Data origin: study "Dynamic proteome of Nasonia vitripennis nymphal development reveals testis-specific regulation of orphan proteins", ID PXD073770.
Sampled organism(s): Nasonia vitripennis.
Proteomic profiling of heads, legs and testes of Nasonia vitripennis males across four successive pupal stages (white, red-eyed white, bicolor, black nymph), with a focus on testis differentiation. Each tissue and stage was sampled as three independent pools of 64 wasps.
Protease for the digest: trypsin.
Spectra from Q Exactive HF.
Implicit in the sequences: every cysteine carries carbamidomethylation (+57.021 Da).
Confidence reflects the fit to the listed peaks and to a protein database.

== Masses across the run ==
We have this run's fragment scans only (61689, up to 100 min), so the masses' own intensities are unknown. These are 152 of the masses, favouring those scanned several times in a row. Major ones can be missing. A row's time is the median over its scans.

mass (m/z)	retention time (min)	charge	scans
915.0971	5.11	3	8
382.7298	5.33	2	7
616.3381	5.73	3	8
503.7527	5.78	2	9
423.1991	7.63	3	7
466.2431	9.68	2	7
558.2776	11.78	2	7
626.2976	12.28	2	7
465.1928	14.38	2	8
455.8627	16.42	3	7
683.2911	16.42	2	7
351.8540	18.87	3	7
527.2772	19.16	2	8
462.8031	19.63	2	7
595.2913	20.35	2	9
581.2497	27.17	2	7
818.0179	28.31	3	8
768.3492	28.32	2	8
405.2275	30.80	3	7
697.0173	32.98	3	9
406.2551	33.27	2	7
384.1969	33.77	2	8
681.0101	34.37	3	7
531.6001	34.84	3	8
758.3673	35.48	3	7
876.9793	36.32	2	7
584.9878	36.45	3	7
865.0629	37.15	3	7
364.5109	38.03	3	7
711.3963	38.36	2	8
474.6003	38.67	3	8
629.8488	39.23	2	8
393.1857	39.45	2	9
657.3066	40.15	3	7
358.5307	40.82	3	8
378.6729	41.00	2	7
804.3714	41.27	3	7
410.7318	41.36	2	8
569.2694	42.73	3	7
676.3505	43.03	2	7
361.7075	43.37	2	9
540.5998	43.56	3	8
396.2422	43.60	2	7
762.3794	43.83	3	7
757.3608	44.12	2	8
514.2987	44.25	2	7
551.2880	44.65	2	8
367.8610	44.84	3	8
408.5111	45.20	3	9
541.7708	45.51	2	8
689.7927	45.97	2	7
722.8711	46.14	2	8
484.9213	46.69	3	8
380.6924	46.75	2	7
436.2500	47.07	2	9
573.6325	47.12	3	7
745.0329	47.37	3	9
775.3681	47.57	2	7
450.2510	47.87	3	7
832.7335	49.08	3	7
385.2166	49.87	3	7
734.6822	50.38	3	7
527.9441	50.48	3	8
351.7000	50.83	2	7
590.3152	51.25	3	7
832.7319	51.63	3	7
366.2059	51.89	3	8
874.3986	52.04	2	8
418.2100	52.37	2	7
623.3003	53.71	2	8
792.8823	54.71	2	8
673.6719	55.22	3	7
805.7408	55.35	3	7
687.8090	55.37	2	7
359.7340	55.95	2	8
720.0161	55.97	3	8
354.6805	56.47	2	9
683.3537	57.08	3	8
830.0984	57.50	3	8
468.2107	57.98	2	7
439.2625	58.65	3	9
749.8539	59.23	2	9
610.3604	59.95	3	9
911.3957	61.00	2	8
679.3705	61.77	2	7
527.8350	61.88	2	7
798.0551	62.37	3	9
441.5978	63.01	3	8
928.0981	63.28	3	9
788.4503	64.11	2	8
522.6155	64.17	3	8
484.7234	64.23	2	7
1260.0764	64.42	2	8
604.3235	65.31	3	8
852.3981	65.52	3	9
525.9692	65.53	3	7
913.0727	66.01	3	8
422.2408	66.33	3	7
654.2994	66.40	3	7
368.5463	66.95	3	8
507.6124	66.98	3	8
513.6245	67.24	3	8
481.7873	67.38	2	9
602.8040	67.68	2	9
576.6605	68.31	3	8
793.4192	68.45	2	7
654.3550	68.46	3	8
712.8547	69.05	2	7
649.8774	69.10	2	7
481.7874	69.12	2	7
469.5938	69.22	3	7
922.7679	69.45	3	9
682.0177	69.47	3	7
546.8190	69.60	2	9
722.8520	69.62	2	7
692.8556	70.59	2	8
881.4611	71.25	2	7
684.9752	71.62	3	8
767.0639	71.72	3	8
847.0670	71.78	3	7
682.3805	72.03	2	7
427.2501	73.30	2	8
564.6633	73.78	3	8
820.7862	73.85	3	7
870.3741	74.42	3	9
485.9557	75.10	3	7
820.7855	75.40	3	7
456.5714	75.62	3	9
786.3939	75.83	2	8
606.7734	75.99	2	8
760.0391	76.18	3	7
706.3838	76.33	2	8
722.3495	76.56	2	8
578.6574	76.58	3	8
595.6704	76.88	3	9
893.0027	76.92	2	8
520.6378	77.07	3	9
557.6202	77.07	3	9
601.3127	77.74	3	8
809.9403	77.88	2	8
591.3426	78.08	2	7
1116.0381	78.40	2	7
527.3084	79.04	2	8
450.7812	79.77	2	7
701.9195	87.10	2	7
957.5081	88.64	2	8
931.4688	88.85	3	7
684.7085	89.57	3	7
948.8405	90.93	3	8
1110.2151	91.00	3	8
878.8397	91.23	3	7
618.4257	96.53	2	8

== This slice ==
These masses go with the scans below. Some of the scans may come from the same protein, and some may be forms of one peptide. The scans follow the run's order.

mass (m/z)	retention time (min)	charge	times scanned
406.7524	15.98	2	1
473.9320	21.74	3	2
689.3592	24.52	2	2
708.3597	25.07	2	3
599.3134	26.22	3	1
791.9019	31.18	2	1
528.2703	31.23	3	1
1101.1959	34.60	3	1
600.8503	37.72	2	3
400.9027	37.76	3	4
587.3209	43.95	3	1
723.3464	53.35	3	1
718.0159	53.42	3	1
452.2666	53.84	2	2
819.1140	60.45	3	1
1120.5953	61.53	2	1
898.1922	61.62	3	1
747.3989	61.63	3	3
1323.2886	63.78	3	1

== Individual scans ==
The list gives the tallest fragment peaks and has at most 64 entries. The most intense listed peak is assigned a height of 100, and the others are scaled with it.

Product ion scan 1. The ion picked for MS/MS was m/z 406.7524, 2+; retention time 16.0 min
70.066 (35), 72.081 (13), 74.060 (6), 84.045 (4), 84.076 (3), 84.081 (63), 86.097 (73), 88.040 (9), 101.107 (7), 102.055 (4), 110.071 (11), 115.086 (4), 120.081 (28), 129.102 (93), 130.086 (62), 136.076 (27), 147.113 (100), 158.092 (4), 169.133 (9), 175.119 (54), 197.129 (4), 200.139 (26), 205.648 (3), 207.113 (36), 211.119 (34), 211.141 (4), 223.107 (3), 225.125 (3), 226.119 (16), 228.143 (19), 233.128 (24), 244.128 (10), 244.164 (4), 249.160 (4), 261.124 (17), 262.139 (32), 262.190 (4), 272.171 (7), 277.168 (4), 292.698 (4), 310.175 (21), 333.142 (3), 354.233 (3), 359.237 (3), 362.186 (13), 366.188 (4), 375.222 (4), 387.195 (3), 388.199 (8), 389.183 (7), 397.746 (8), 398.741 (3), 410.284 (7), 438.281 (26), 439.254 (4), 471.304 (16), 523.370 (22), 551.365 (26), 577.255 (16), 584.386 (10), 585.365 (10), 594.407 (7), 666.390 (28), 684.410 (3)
Hits:
1. ARPLLDK	95%
Protein: Mucin-5AC (A0A7M7G106)
Marked peaks:
* 147.113 = y1
* 129.102 = y1-H2O
* 86.097 = immonium L/I
* 84.081 = immonium K-NH3
* 130.086 = y1-NH3
* 70.066 = immonium P
* 211.119 = b2-NH3
* 262.139 = y2
* 666.390 = b6
* 438.281 = b4
* 551.365 = b5
* 523.370 = a5
* 228.143 = b2
* 244.128 = y2-H2O
* 585.365 = y5
* 88.040 = immonium D
* 397.746 = precursor-H2O 2+
* 410.284 = a4
* 101.107 = immonium K
* 439.254 = internal PLLD
* 375.222 = y3

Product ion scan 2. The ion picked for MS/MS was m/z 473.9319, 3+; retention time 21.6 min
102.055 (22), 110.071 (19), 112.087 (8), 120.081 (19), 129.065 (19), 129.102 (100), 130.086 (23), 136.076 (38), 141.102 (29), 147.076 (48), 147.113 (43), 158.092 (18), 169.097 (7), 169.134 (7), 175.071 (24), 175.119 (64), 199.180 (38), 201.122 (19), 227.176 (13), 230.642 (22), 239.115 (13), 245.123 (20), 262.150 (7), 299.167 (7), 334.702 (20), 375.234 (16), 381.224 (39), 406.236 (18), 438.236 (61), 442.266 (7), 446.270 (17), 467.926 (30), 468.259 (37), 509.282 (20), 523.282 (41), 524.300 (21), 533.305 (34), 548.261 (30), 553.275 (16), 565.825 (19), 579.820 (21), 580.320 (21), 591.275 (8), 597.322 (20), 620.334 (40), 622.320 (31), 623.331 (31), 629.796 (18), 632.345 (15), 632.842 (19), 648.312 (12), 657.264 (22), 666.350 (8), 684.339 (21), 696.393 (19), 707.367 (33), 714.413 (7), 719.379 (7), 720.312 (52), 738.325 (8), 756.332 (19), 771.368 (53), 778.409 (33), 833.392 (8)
Hits:
1. FRRPGVSSSAISR	99%
Protein: Mucin-5AC (A0A7M7G106)
Marked peaks:
* 175.119 = y1
* 523.282 = b10 2+
* 620.334 = y6
* 468.259 = precursor-NH3 3+
* 533.305 = y5
* 707.367 = y7
* 623.331 = b12 2+
* 467.926 = precursor-H2O 3+
* 230.642 = b3 2+
* 580.320 = b11 2+ M+1
* 579.820 = b11 2+
* 245.123 = y2-NH3
* 597.322 = b5-NH3
* 696.393 = b6-NH3
* 120.081 = immonium F
* 158.092 = y1-NH3
* 446.270 = y4
* 375.234 = y3
* 112.087 = immonium R-NH3
* 299.167 = b5-NH3 2+
* 442.266 = b3-H2O
* 262.150 = y2

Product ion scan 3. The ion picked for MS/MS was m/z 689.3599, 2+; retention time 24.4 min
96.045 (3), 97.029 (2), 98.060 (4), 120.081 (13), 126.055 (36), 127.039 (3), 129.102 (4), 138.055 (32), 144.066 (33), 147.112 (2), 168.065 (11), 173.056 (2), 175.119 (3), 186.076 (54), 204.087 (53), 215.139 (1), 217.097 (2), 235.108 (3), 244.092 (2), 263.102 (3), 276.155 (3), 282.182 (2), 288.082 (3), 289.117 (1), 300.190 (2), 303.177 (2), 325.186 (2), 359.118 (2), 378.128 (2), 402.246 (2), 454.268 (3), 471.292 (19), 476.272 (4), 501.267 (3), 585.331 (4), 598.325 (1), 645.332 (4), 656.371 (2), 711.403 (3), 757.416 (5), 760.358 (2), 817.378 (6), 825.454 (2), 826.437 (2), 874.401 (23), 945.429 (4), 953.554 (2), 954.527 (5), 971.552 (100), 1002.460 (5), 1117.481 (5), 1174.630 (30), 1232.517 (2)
Hits:
1. LTTANPLNK plus O-linked sugar of composition HexNAc2 (+406.159 Da), site not determined	90%
Protein: Mucin-5AC (A0A7M7G106)
Marked peaks:
* 971.552 = Y0
* 186.076 = HexNAc-H2O
* 204.087 = HexNAc
* 144.066 = HexNAc fragment
* 138.055 = HexNAc fragment
* 1174.630 = Y1
* 471.292 = y4
* 168.065 = HexNAc-2H2O
* 757.416 = y7
* 129.102 = y1-H2O
* 585.331 = y5
* 454.268 = y4-NH3
* 711.403 = b7
* 501.267 = b5
* 825.454 = b8
* 656.371 = y6
* 325.186 = internal NPL
* 147.112 = y1
* 598.325 = b6
* 215.139 = b2

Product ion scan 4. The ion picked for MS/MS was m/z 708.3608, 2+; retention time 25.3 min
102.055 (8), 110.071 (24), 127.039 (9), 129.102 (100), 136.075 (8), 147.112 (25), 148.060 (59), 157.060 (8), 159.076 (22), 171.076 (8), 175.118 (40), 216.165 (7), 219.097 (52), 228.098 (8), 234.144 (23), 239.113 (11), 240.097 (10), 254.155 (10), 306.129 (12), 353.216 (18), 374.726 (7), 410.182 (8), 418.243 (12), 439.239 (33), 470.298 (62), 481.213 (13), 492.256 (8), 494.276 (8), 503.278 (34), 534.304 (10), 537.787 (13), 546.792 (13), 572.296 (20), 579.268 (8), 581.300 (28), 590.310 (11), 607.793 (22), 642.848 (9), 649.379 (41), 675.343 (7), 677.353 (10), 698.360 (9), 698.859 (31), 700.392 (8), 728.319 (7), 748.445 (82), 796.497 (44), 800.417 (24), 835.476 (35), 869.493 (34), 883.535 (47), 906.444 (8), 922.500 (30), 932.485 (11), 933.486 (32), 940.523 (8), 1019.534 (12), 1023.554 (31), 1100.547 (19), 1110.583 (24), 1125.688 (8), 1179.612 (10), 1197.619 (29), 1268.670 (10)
Hits:
1. RPGQPIVSSTSSAE	99%
Protein: Mucin-5AC (A0A7M7G106)
Marked peaks:
* 748.445 = b7
* 148.060 = y1
* 219.097 = y2
* 649.379 = b6
* 835.476 = b8
* 503.278 = b10-H2O 2+
* 439.239 = b4
* 1023.554 = b10
* 922.500 = b9
* 1197.619 = b12
* 1110.583 = b11
* 546.792 = b11-H2O 2+
* 306.129 = y3
* 418.243 = b8 2+
* 590.310 = b12-H2O 2+
* 1179.612 = b12-H2O
* 1268.670 = b13
* 102.055 = immonium E
* 374.726 = b7 2+

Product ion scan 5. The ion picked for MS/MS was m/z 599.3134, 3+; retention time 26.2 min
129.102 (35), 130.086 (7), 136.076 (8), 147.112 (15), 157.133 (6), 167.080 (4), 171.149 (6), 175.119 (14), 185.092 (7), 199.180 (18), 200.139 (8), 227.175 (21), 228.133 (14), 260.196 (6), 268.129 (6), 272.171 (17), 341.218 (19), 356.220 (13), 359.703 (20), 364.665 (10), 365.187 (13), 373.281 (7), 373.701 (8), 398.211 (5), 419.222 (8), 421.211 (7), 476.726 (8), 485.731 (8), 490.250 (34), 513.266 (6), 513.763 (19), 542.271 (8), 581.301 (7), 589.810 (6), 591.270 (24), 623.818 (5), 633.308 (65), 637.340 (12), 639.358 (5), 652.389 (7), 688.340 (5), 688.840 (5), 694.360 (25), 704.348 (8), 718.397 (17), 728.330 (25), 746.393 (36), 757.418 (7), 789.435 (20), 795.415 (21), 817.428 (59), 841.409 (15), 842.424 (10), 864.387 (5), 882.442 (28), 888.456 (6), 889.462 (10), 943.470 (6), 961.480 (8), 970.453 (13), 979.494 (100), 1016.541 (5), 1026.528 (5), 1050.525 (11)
Hits:
1. GRFGTNIAPSTGGGGYKR	90%
Protein: Mucin-5AC (A0A7M7G106)
Marked peaks:
* 979.494 = y10
* 633.308 = b6
* 817.428 = b8
* 746.393 = b7
* 490.250 = y10 2+
* 882.442 = y9
* 694.360 = y7
* 795.415 = y8
* 789.435 = a8
* 718.397 = a7
* 228.133 = internal NI
* 175.119 = y1
* 365.187 = b7-NH3 2+
* 637.340 = y6
* 1050.525 = y11
* 200.139 = internal NI-CO
* 136.076 = immonium Y
* 961.480 = y10-H2O
* 373.701 = b7 2+
* 185.092 = internal PS
* 398.211 = y8 2+
* 167.080 = internal PS-H2O
Further peaks fit a co-eluting peptide: LLELHGDGGSAK, charge 2, m/z 598.82; its peaks: y1 147.112, b2 227.175, b3 356.220, y5 419.222, y7 591.270, y8 728.330, y9 841.409, y10 970.453

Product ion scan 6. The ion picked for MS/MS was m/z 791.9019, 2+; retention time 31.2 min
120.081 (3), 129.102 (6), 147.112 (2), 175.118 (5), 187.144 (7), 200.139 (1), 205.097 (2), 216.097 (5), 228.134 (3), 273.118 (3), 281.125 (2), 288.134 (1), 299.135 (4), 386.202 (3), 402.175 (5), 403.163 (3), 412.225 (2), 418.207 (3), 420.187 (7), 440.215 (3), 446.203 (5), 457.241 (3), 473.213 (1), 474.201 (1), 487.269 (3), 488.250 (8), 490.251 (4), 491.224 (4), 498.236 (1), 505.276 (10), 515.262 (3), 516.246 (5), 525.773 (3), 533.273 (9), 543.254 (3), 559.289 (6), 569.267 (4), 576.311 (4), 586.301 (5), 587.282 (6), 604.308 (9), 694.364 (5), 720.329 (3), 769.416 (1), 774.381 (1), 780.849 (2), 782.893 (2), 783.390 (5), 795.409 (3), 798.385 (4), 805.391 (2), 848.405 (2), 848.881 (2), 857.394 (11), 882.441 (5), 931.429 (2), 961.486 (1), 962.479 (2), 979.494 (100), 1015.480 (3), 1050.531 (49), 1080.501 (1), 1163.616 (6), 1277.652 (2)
Relative to scan 5, the neutral mass is about 213.13 Da lighter. The peaks in common include scan 5's y1, y7, y8, y9, y10, y10 2+ and y11. Moved by the same mass: scan 5's b6 to 420.187 (b4 here), b7 to 533.273 (b5 here), b8 to 604.308 (b6 here).
Hits:
1. FGTNIAPSTGGGGYKR	99%
Protein: Mucin-5AC (A0A7M7G106)
Marked peaks:
* 979.494 = y10
* 1050.531 = y11
* 505.276 = a5
* 533.273 = b5
* 604.308 = b6
* 420.187 = b4
* 1163.616 = y12
* 587.282 = b6-NH3
* 175.118 = y1
* 516.246 = b5-NH3
* 694.364 = y7
* 586.301 = b6-H2O
* 783.390 = precursor-NH3 2+
* 882.441 = y9
* 402.175 = b4-H2O
* 216.097 = internal TN
* 490.251 = y10 2+
* 576.311 = a6
* 273.118 = internal GTN
* 525.773 = y11 2+
* 515.262 = b5-H2O
* 120.081 = immonium F
* 403.163 = b4-NH3
* 228.134 = internal NI
* 386.202 = internal GTNI
* 795.409 = y8
* 205.097 = b2
* 782.893 = precursor-H2O 2+
* 1277.652 = y13
* 200.139 = internal NI-CO
* 288.134 = b3-H2O
* 961.486 = y10-H2O

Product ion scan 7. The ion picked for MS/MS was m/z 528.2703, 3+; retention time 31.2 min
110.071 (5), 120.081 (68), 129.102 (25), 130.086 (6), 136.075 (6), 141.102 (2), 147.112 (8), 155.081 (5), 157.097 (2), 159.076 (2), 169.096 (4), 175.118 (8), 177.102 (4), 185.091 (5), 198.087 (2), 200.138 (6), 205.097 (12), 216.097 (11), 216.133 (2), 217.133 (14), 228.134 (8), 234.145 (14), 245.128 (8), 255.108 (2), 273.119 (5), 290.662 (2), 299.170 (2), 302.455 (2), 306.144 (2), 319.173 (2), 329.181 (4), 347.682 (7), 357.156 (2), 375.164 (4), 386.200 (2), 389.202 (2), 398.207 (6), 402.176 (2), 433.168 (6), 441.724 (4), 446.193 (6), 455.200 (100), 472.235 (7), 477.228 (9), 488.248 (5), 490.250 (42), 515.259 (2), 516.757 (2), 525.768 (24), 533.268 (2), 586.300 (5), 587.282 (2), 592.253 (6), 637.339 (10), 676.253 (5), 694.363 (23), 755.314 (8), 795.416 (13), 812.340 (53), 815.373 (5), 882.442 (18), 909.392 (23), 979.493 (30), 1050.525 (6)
Same neutral mass as scan 6, in a different charge state and at about the same time. The peaks in common include scan 6's b5, y1, y7, y9, y10, y10 2+, y11 and y11 2+.
Hits:
1. FGTNIAPSTGGGGYKR	99%
Protein: Mucin-5AC (A0A7M7G106)
Marked peaks:
* 120.081 = immonium F
* 490.250 = y10 2+
* 979.493 = y10
* 525.768 = y11 2+
* 694.363 = y7
* 882.442 = y9
* 205.097 = b2
* 216.097 = internal TN
* 637.339 = y6
* 228.134 = internal NI
* 175.118 = y1
* 347.682 = y7 2+
* 398.207 = y8 2+
* 1050.525 = y11
* 200.138 = internal NI-CO
* 136.075 = immonium Y
* 185.091 = internal PS
* 586.300 = b6-H2O
* 273.119 = internal GTN
* 441.724 = y9 2+
* 177.102 = a2
* 169.096 = internal AP
* 329.181 = internal TNI
* 389.202 = y8-H2O 2+
* 402.176 = b4-H2O
* 198.087 = internal TN-H2O
* 386.200 = internal GTNI
* 587.282 = b6-NH3
* 255.108 = internal GTN-H2O
* 159.076 = internal GT
* 157.097 = internal PS-CO
* 516.757 = y11-H2O 2+
* 533.268 = b5
* 299.170 = internal NIA
* 319.173 = y6 2+
* 306.144 = b3
* 141.102 = internal AP-CO
* 515.259 = b5-H2O
* 290.662 = y5 2+
Further peaks fit a co-eluting peptide: FPGYDNESK, charge 2, m/z 528.73; its peaks: y1 147.112, y2 234.145, b2 245.128, y4 477.228, y5 592.253, y6 755.314, y7 812.340, y8 909.392

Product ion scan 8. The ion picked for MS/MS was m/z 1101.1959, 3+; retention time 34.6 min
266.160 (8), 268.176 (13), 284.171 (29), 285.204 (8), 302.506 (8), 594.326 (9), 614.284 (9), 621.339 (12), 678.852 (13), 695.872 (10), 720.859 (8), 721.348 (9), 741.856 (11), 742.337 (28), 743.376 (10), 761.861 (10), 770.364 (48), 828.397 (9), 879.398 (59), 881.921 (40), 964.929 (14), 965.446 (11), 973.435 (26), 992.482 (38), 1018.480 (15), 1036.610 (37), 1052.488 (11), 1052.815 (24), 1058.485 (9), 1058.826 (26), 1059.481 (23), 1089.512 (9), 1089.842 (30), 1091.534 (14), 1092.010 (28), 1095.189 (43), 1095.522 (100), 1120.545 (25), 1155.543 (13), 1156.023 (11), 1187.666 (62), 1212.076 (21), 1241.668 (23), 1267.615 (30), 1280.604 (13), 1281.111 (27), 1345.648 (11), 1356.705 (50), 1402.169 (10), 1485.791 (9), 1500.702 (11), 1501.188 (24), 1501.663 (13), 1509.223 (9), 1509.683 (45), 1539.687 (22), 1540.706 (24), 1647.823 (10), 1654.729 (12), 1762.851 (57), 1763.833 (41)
Hits:
1. KRPIGGQYQNVDQYDGSQFQLHQNSEHK	90%
Protein: Mucin-5AC (A0A7M7G106)
Marked peaks:
* 1095.522 = precursor-NH3 3+
* 879.398 = y7
* 1762.851 = b15
* 1356.705 = b12
* 770.364 = y13 2+
* 1509.683 = b26 2+
* 1095.189 = precursor-H2O 3+
* 881.921 = b15 2+
* 992.482 = y8
* 1267.615 = y10
* 284.171 = y2
* 742.337 = y6
* 1281.111 = b22 2+ M+1
* 973.435 = y16 2+
* 1058.826 = y27 3+ M+1
* 1120.545 = y9
* 1501.188 = b26-NH3 2+
* 1241.668 = b11
* 1212.076 = b21 2+
* 964.929 = y16-NH3 2+
* 1091.534 = b19 2+
* 678.852 = b12 2+
* 1280.604 = b22 2+
* 1155.543 = b20 2+
* 268.176 = b2-NH3
* 621.339 = b11 2+
* 1654.729 = y14
* 741.856 = y12 2+
* 1500.702 = b26-H2O 2+
* 761.861 = y13-NH3 2+
* 1647.823 = b14
* 1058.485 = y27 3+
* 614.284 = y5
* 285.204 = b2
* 266.160 = y2-H2O

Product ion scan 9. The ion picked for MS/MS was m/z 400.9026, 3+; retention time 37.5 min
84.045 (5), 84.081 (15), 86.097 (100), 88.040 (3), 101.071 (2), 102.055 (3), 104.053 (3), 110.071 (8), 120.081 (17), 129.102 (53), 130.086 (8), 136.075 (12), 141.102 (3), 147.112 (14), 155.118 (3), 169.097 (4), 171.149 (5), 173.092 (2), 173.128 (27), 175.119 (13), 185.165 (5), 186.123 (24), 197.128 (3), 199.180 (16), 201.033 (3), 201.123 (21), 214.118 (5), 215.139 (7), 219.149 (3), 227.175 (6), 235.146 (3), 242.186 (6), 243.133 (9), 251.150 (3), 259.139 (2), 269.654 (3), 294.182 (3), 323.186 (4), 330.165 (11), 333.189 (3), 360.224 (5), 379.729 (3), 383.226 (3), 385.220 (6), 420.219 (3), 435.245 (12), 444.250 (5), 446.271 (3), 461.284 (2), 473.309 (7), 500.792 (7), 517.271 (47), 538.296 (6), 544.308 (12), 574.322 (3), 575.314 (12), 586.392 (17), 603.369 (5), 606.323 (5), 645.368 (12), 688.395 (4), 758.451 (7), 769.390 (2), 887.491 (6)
Hits:
1. LSIEIKPSTGR	99%
Protein: Mucin-5AC (A0A7M7G106)
Marked peaks:
* 86.097 = immonium L/I
* 517.271 = y5
* 173.128 = a2
* 201.123 = b2
* 84.081 = immonium K-NH3
* 175.119 = y1
* 544.308 = y10 2+
* 435.245 = y8-H2O 2+
* 645.368 = y6
* 330.165 = internal SIE
* 243.133 = internal IE
* 215.139 = internal IE-CO
* 758.451 = y7
* 500.792 = y9 2+
* 887.491 = y8
* 242.186 = internal IK
* 84.045 = immonium E-H2O
* 444.250 = y8 2+
* 323.186 = y6 2+
* 102.055 = immonium E
* 333.189 = y3
* 420.219 = y4
* 379.729 = y7 2+
* 259.139 = y5 2+

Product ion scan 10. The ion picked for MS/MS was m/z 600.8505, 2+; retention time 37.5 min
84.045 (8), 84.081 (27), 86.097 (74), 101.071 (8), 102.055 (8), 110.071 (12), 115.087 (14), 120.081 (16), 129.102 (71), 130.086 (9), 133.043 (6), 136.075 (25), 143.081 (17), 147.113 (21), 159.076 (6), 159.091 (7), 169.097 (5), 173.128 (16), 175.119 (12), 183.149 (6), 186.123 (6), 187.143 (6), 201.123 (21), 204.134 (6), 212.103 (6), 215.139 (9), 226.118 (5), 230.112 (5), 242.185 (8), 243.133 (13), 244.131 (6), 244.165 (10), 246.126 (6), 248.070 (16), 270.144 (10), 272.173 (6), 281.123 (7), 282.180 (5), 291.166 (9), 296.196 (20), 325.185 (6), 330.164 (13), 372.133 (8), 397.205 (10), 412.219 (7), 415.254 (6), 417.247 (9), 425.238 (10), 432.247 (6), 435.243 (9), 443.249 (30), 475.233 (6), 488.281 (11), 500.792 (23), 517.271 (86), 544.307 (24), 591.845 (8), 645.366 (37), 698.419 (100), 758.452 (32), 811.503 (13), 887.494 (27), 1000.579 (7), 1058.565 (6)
Same neutral mass as scan 9, at another charge and at about the same time. The peaks in common include scan 9's b2, y1, y5, y6, y7, y8, y9 2+ and y10 2+.
Hits:
1. LSIEIKPSTGR	99%
Protein: Mucin-5AC (A0A7M7G106)
Marked peaks:
* 517.271 = y5
* 86.097 = immonium L/I
* 645.366 = y6
* 758.452 = y7
* 443.249 = b4
* 84.081 = immonium K-NH3
* 887.494 = y8
* 544.307 = y10 2+
* 500.792 = y9 2+
* 201.123 = b2
* 296.196 = b3-H2O
* 173.128 = a2
* 243.133 = internal IE
* 330.164 = internal SIE
* 175.119 = y1
* 425.238 = b4-H2O
* 215.139 = internal IE-CO
* 435.243 = y8-H2O 2+
* 84.045 = immonium E-H2O
* 242.185 = internal IK
* 591.845 = precursor-H2O 2+
* 102.055 = immonium E
* 1000.579 = y9
* 159.076 = internal TG
* 415.254 = a4

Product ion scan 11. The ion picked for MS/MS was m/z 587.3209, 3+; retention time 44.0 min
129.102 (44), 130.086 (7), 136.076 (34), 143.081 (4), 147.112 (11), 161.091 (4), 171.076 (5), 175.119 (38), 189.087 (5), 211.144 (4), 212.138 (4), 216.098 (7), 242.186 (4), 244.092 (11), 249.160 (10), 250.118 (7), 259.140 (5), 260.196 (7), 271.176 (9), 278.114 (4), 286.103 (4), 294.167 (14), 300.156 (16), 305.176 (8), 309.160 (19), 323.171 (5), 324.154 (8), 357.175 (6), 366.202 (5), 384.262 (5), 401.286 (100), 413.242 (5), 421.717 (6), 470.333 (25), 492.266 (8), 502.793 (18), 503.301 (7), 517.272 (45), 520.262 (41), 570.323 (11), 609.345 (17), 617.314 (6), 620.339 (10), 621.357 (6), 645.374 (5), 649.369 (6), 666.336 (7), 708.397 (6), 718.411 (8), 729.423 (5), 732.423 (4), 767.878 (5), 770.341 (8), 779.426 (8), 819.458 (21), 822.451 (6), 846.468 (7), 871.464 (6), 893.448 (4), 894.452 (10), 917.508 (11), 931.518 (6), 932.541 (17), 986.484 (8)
Hits:
1. DSVEKLSIEIKPSTGR picked at isotope +1	30%
2. SQPPANKTRLM[Oxidation]QMLK picked at isotope +1	5%
Protein: Mucin-5AC (A0A7M7G106), if the peptide is right
Marked peaks under the best match:
* 517.272 = y5
* 175.119 = y1
* 729.423 = y13 2+
* 645.374 = y6
* 259.140 = y5 2+

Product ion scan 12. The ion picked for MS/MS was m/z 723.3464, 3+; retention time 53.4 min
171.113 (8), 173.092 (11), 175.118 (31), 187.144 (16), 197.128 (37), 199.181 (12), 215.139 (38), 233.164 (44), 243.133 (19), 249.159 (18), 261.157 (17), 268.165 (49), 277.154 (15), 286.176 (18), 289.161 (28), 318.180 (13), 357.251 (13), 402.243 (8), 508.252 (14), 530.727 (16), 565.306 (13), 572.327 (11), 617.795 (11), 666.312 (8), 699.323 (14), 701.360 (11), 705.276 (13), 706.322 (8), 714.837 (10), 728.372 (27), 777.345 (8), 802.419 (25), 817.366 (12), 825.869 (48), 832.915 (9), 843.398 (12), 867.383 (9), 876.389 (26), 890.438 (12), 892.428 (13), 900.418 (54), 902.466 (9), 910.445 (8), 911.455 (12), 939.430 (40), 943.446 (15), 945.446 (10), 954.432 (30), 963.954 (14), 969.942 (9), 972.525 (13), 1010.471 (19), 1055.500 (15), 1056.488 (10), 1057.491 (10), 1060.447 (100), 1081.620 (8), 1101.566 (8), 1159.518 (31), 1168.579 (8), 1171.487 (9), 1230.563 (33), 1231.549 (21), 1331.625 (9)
Hits:
1. FLGVTPNEGNEDKTW[Oxidation]TSTR	35%
Protein: Mucin-5AC (A0A7M7G106), if the peptide is right
Marked peaks:
* 825.869 = y14 2+
* 233.164 = a2
* 175.118 = y1
* 954.432 = y17 2+
* 876.389 = y15 2+
* 1010.471 = y8
* 261.157 = b2
* 318.180 = b3
* 817.366 = y14-NH3 2+
* 945.446 = y17-H2O 2+
* 867.383 = y15-H2O 2+
* 666.312 = y5
* 777.345 = y13 2+

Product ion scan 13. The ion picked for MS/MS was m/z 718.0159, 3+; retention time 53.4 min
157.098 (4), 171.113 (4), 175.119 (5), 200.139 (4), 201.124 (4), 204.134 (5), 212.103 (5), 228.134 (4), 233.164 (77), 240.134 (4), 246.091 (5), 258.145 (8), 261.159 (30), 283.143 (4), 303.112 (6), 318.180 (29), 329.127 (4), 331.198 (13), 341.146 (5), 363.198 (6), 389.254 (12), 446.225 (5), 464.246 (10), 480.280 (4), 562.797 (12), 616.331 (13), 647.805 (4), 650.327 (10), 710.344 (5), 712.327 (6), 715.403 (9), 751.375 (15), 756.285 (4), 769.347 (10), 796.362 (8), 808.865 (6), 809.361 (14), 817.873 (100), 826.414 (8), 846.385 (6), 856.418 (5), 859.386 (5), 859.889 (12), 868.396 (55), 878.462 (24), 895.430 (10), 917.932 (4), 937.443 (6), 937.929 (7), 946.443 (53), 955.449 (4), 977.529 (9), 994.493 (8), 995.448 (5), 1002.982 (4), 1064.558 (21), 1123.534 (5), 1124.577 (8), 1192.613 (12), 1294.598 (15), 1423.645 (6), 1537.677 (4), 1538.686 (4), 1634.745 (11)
Hits:
1. FLGVTPNEGNEDKTWTSTR	99%
Protein: Mucin-5AC (A0A7M7G106)
Marked peaks:
* 817.873 = y14 2+
* 233.164 = a2
* 868.396 = y15 2+
* 946.443 = y17 2+
* 261.159 = b2
* 318.180 = b3
* 751.375 = y6
* 1294.598 = y11
* 809.361 = y14-NH3 2+
* 859.889 = y15-NH3 2+
* 1634.745 = y14
* 895.430 = b16 2+
* 769.347 = y13 2+
* 650.327 = y5
* 464.246 = y4
* 994.493 = y8
* 258.145 = internal GVT
* 937.929 = y17-NH3 2+
* 1423.645 = y12
* 808.865 = y14-H2O 2+
* 937.443 = y17-H2O 2+
* 363.198 = y3
* 712.327 = y12 2+
* 341.146 = internal PNE
* 859.386 = y15-H2O 2+
* 175.119 = y1
* 1123.534 = y9
* 212.103 = internal PN
* 1538.686 = y13 M+1
* 1002.982 = y18 2+
* 647.805 = y11 2+
* 157.098 = internal GV
* 240.134 = internal GVT-H2O
* 917.932 = y16 2+
* 1537.677 = y13
* 201.124 = internal VT
* 171.113 = internal LG

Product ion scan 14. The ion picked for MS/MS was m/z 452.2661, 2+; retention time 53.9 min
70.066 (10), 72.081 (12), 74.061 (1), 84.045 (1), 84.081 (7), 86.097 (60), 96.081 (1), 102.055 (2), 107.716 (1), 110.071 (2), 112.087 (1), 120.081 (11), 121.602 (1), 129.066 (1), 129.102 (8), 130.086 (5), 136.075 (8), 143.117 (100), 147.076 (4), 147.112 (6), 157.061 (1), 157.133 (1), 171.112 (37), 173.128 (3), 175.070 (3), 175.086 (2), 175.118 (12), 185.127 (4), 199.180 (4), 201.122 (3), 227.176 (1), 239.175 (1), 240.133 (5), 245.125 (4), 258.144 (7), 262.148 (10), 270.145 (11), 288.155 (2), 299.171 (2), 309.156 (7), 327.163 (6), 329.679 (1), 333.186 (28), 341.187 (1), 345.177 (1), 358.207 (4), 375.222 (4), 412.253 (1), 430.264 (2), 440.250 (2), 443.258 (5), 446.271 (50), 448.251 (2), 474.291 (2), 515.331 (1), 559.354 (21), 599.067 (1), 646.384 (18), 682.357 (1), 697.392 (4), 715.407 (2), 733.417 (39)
Hits:
1. GLSSLLASR	99%
Protein: Mucin-5AC (A0A7M7G106)
Marked peaks:
* 143.117 = a2
* 86.097 = immonium L/I
* 446.271 = y4
* 733.417 = y7
* 171.112 = b2
* 333.186 = y3
* 559.354 = y5
* 646.384 = y6
* 175.118 = y1
* 270.145 = internal LSS-H2O
* 262.148 = y2
* 258.144 = b3
* 327.163 = b4-H2O
* 240.133 = b3-H2O
* 443.258 = precursor-H2O 2+
* 358.207 = y7-H2O 2+
* 199.180 = internal LL-CO
* 147.076 = internal SS-CO
* 245.125 = y2-NH3
* 185.127 = internal LA
* 175.070 = internal SS
* 173.128 = internal LS-CO
* 201.122 = internal LS
* 288.155 = internal LSS
* 715.407 = y7-H2O
* 440.250 = b5-H2O
* 345.177 = b4
* 157.061 = internal SS-H2O
* 227.176 = internal LL
* 157.133 = internal LA-CO
* 112.087 = immonium R-NH3

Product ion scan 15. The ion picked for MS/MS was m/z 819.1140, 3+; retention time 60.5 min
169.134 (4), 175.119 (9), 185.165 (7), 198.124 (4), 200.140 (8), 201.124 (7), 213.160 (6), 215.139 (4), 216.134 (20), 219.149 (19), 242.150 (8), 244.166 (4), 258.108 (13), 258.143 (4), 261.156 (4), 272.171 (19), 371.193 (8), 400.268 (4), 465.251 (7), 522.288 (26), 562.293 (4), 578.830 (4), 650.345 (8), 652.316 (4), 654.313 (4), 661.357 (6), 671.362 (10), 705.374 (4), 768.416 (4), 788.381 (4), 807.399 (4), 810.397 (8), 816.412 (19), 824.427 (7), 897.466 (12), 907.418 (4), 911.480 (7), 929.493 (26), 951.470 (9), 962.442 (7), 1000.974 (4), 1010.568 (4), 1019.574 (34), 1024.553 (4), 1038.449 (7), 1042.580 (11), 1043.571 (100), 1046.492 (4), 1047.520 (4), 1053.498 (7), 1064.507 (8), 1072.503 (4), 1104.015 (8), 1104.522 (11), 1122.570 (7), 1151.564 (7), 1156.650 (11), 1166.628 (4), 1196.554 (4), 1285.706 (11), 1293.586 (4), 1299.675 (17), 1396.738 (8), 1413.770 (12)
Hits:
1. SDSKPTTVLLQEIPLQKDSVEK	90%
Protein: Mucin-5AC (A0A7M7G106)
Marked peaks:
* 1043.571 = y9
* 1019.574 = y18 2+
* 522.288 = y9 2+
* 929.493 = b9
* 216.134 = internal SK
* 816.412 = b8
* 1299.675 = b12
* 258.108 = internal QE
* 1413.770 = y12
* 1156.650 = y10
* 1285.706 = y11
* 1042.580 = b10
* 650.345 = b12 2+
* 242.150 = internal LQ
* 1396.738 = y12-NH3
* 371.193 = internal LQE
* 911.480 = b9-H2O
* 185.165 = internal VL-CO
* 465.251 = b9 2+
* 201.124 = internal TV
* 213.160 = internal VL
* 198.124 = internal SK-H2O
* 1024.553 = b10-H2O
* 705.374 = y6
* 1010.568 = y18-H2O 2+
* 578.830 = y10 2+
* 258.143 = y2-H2O

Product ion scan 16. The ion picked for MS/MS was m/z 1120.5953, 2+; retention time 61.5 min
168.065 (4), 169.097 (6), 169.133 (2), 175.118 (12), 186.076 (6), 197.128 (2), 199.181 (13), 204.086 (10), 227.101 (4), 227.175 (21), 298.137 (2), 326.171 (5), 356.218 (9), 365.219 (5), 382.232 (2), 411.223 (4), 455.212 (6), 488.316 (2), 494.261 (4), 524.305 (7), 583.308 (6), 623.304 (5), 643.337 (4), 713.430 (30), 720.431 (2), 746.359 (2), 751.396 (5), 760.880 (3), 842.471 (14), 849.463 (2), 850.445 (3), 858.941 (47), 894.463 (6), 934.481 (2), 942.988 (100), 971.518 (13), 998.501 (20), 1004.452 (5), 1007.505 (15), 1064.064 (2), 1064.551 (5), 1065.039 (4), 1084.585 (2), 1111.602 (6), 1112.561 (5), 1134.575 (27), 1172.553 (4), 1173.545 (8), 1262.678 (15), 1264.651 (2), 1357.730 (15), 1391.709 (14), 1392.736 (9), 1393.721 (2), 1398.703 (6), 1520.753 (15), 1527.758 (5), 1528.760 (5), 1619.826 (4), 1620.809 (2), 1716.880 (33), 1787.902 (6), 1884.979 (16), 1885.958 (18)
Hits:
1. ILEPAPVEEKYEEPQSLIR	99%
Protein: Mucin-5AC (A0A7M7G106)
Marked peaks:
* 942.988 = y16 2+
* 858.941 = y14 2+
* 1716.880 = y14
* 713.430 = y6
* 1134.575 = y9
* 227.175 = b2
* 998.501 = y17-H2O 2+
* 1884.979 = y16
* 1262.678 = y10
* 1007.505 = y17 2+
* 1520.753 = y12
* 842.471 = y7
* 1391.709 = y11
* 971.518 = y8
* 199.181 = a2
* 175.118 = y1
* 356.218 = b3
* 524.305 = b5
* 1111.602 = precursor-H2O 2+
* 583.308 = internal PVEEK
* 169.097 = internal PA
* 1787.902 = y15
* 455.212 = internal PVEE
* 894.463 = y15 2+
* 1398.703 = b12
* 1528.760 = b13 M+1
* 623.304 = internal PAPVEE
* 326.171 = internal PVE
* 1527.758 = b13
* 365.219 = internal PAPV
* 494.261 = internal PAPVE
* 227.101 = internal EP
* 411.223 = internal LEPA
* 1619.826 = y13
* 760.880 = y12 2+
* 298.137 = internal EPA
* 1064.064 = y18 2+
* 197.128 = internal PV
* 934.481 = y16-NH3 2+
* 169.133 = internal PV-CO
* 720.431 = b7
* 849.463 = b8
* 488.316 = y4

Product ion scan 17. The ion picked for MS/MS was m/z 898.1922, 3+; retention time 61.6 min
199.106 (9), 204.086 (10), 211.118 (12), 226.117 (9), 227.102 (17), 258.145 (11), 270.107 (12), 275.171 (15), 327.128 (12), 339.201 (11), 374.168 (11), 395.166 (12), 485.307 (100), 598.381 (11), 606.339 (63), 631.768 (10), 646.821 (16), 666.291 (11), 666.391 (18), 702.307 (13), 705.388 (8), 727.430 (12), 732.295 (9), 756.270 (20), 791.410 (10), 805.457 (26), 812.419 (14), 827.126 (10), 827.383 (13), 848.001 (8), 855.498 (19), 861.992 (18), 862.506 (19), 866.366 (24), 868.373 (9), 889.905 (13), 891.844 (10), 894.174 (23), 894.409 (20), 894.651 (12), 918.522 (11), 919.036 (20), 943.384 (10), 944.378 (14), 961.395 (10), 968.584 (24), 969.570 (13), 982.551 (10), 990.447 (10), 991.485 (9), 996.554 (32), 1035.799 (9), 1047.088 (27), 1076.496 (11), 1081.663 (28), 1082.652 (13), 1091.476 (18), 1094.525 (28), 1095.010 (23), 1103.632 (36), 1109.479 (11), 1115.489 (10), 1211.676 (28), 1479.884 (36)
Hits:
1. ARPLLDKSDSKPTTVLLQEIPLQK picked at isotope +2	90%
Protein: Mucin-5AC (A0A7M7G106)
Marked peaks:
* 485.307 = y4
* 606.339 = b11 2+
* 1103.632 = b20 2+
* 1479.884 = y13
* 996.554 = b9
* 1211.676 = b11
* 1081.663 = y9
* 1047.088 = b19 2+
* 805.457 = b15 2+
* 968.584 = y8
* 855.498 = y7
* 861.992 = b16 2+
* 666.391 = b6
* 275.171 = y2
* 211.118 = b2-NH3
* 727.430 = y6
* 918.522 = b17 2+
* 258.145 = y2-NH3
* 339.201 = internal PLQ
* 598.381 = y5
* 982.551 = b18 2+
* 891.844 = precursor-NH3 3+
* 199.106 = internal PT
* 705.388 = b13 2+
* 848.001 = y15 2+

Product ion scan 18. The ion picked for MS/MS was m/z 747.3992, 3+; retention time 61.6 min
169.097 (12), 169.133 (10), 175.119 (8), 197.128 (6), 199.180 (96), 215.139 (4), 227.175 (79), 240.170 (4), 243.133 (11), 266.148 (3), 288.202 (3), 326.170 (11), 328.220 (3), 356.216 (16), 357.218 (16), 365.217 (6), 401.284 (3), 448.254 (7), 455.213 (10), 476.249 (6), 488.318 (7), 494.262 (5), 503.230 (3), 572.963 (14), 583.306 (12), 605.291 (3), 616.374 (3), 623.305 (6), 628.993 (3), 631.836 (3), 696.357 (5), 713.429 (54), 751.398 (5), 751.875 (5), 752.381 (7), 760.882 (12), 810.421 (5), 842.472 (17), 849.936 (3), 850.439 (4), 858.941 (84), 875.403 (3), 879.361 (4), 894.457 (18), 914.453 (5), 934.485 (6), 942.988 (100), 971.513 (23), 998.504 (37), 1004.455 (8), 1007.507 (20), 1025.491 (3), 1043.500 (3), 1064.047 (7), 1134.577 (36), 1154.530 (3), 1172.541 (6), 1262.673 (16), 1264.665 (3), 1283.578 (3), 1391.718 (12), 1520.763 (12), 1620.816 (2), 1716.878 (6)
Same neutral mass as scan 16, in a different charge state and at about the same time. Shared peaks include scan 16's y12, y12 2+, y14, y14 2+, y15 2+, y16 2+, y17 2+ and y18 2+.
Hits:
1. ILEPAPVEEKYEEPQSLIR	99%
Protein: Mucin-5AC (A0A7M7G106)
Marked peaks:
* 942.988 = y16 2+
* 199.180 = a2
* 858.941 = y14 2+
* 227.175 = b2
* 713.429 = y6
* 998.504 = y17-H2O 2+
* 1134.577 = y9
* 971.513 = y8
* 1007.507 = y17 2+
* 894.457 = y15 2+
* 842.472 = y7
* 357.218 = y6 2+
* 356.216 = b3
* 1262.673 = y10
* 1520.763 = y12
* 1391.718 = y11
* 583.306 = internal PVEEK
* 760.882 = y12 2+
* 169.097 = internal PA
* 243.133 = internal LE
* 326.170 = internal PVE
* 455.213 = internal PVEE
* 169.133 = internal PV-CO
* 175.119 = y1
* 488.318 = y4
* 752.381 = y12-H2O 2+ M+1
* 1064.047 = y18 2+
* 365.217 = internal PAPV
* 623.305 = internal PAPVEE
* 1716.878 = y14
* 197.128 = internal PV
* 494.262 = internal PAPVE
* 751.875 = y12-H2O 2+
* 810.421 = y13 2+
* 696.357 = y11 2+
* 215.139 = internal LE-CO
* 850.439 = y14-H2O 2+ M+1
* 631.836 = y10 2+
* 628.993 = y16 3+
* 266.148 = internal PAP
* 616.374 = y5
* 328.220 = a3
* 849.936 = y14-H2O 2+
* 288.202 = y2
* 401.284 = y3

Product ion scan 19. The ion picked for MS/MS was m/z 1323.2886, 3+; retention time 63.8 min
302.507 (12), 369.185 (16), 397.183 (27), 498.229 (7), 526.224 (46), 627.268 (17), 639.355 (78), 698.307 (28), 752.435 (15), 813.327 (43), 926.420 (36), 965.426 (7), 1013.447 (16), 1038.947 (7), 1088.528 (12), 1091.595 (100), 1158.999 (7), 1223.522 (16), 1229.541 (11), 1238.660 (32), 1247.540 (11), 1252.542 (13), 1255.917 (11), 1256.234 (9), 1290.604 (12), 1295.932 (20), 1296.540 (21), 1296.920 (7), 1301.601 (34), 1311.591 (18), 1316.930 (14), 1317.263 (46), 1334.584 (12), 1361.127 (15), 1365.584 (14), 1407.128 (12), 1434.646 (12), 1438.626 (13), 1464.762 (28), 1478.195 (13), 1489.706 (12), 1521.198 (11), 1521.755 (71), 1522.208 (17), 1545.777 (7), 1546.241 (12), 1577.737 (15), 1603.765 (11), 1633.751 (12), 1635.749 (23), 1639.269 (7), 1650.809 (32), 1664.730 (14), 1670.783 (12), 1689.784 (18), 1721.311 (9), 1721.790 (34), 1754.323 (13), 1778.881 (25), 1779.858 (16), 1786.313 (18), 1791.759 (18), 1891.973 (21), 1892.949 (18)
Hits:
1. TTGHETADLSSFSSANNAHM[Oxidation]LQEGPEFPQNLPNGPVR picked at isotope +1	95%
Protein: Mucin-5AC (A0A7M7G106)
Marked peaks:
* 1091.595 = y10
* 639.355 = y6
* 1521.755 = y14
* 1317.263 = precursor-NH3 3+
* 526.224 = b5
* 813.327 = b8
* 926.420 = b9
* 1301.601 = precursor-CH4SO 3+
* 1238.660 = y11
* 1650.809 = y15
* 698.307 = b7
* 1464.762 = y13
* 397.183 = b4
* 1778.881 = y16
* 1891.973 = y17
* 1791.759 = b18
* 627.268 = b6
* 1013.447 = b10
* 369.185 = a4
* 1223.522 = b23 2+
* 752.435 = y7
* 1577.737 = y29 2+
* 1316.930 = precursor-H2O 3+
* 1664.730 = b31 2+
* 1438.626 = b27 2+
* 1670.783 = y31 2+
* 1088.528 = y19 2+
* 1334.584 = b13
* 1247.540 = b12
* 1229.541 = b12-H2O
* 1521.198 = y28 2+
* 1721.311 = y32 2+
* 1158.999 = b22 2+
* 498.229 = b10-H2O 2+

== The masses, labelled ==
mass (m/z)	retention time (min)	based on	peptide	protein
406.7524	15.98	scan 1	ARPLLDK	Mucin-5AC (A0A7M7G106)
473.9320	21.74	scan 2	FRRPGVSSSAISR	Mucin-5AC (A0A7M7G106)
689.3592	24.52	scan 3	LTTANPLNK with O-linked sugar of composition HexNAc2 (+406.159 Da); the site is not settled	Mucin-5AC (A0A7M7G106)
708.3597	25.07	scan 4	RPGQPIVSSTSSAE	Mucin-5AC (A0A7M7G106)
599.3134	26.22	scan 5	GRFGTNIAPSTGGGGYKR	Mucin-5AC (A0A7M7G106)
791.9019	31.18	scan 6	FGTNIAPSTGGGGYKR	Mucin-5AC (A0A7M7G106)
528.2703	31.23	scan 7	FGTNIAPSTGGGGYKR	Mucin-5AC (A0A7M7G106)
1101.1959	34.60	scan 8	KRPIGGQYQNVDQYDGSQFQLHQNSEHK	Mucin-5AC (A0A7M7G106)
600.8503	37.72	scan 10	LSIEIKPSTGR	Mucin-5AC (A0A7M7G106)
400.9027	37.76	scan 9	LSIEIKPSTGR	Mucin-5AC (A0A7M7G106)
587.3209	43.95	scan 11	DSVEKLSIEIKPSTGR picked at isotope +1 (only a guess)	Mucin-5AC (A0A7M7G106), if the peptide is right
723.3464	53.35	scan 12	FLGVTPNEGNEDKTW[Oxidation]TSTR (only a guess)	Mucin-5AC (A0A7M7G106), if the peptide is right
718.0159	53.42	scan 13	FLGVTPNEGNEDKTWTSTR	Mucin-5AC (A0A7M7G106)
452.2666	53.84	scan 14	GLSSLLASR	Mucin-5AC (A0A7M7G106)
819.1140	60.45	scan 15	SDSKPTTVLLQEIPLQKDSVEK	Mucin-5AC (A0A7M7G106)
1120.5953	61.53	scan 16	ILEPAPVEEKYEEPQSLIR	Mucin-5AC (A0A7M7G106)
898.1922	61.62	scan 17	ARPLLDKSDSKPTTVLLQEIPLQK picked at isotope +2	Mucin-5AC (A0A7M7G106)
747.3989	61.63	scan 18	ILEPAPVEEKYEEPQSLIR	Mucin-5AC (A0A7M7G106)
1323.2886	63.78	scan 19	TTGHETADLSSFSSANNAHM[Oxidation]LQEGPEFPQNLPNGPVR picked at isotope +1	Mucin-5AC (A0A7M7G106)

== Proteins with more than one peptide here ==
- Scans 1, 2, 3, 4, 5, 6, 7, 8, 9, 10, 13, 14, 15, 16, 17, 18 and 19: 14 peptides of Mucin-5AC (A0A7M7G106). These scans cover residues 344-399, 407-453, 600-612, 644-701, 880-888, 978-986 and 993-1006 of its 1006 residues. Scans 11 and 12 may belong here too.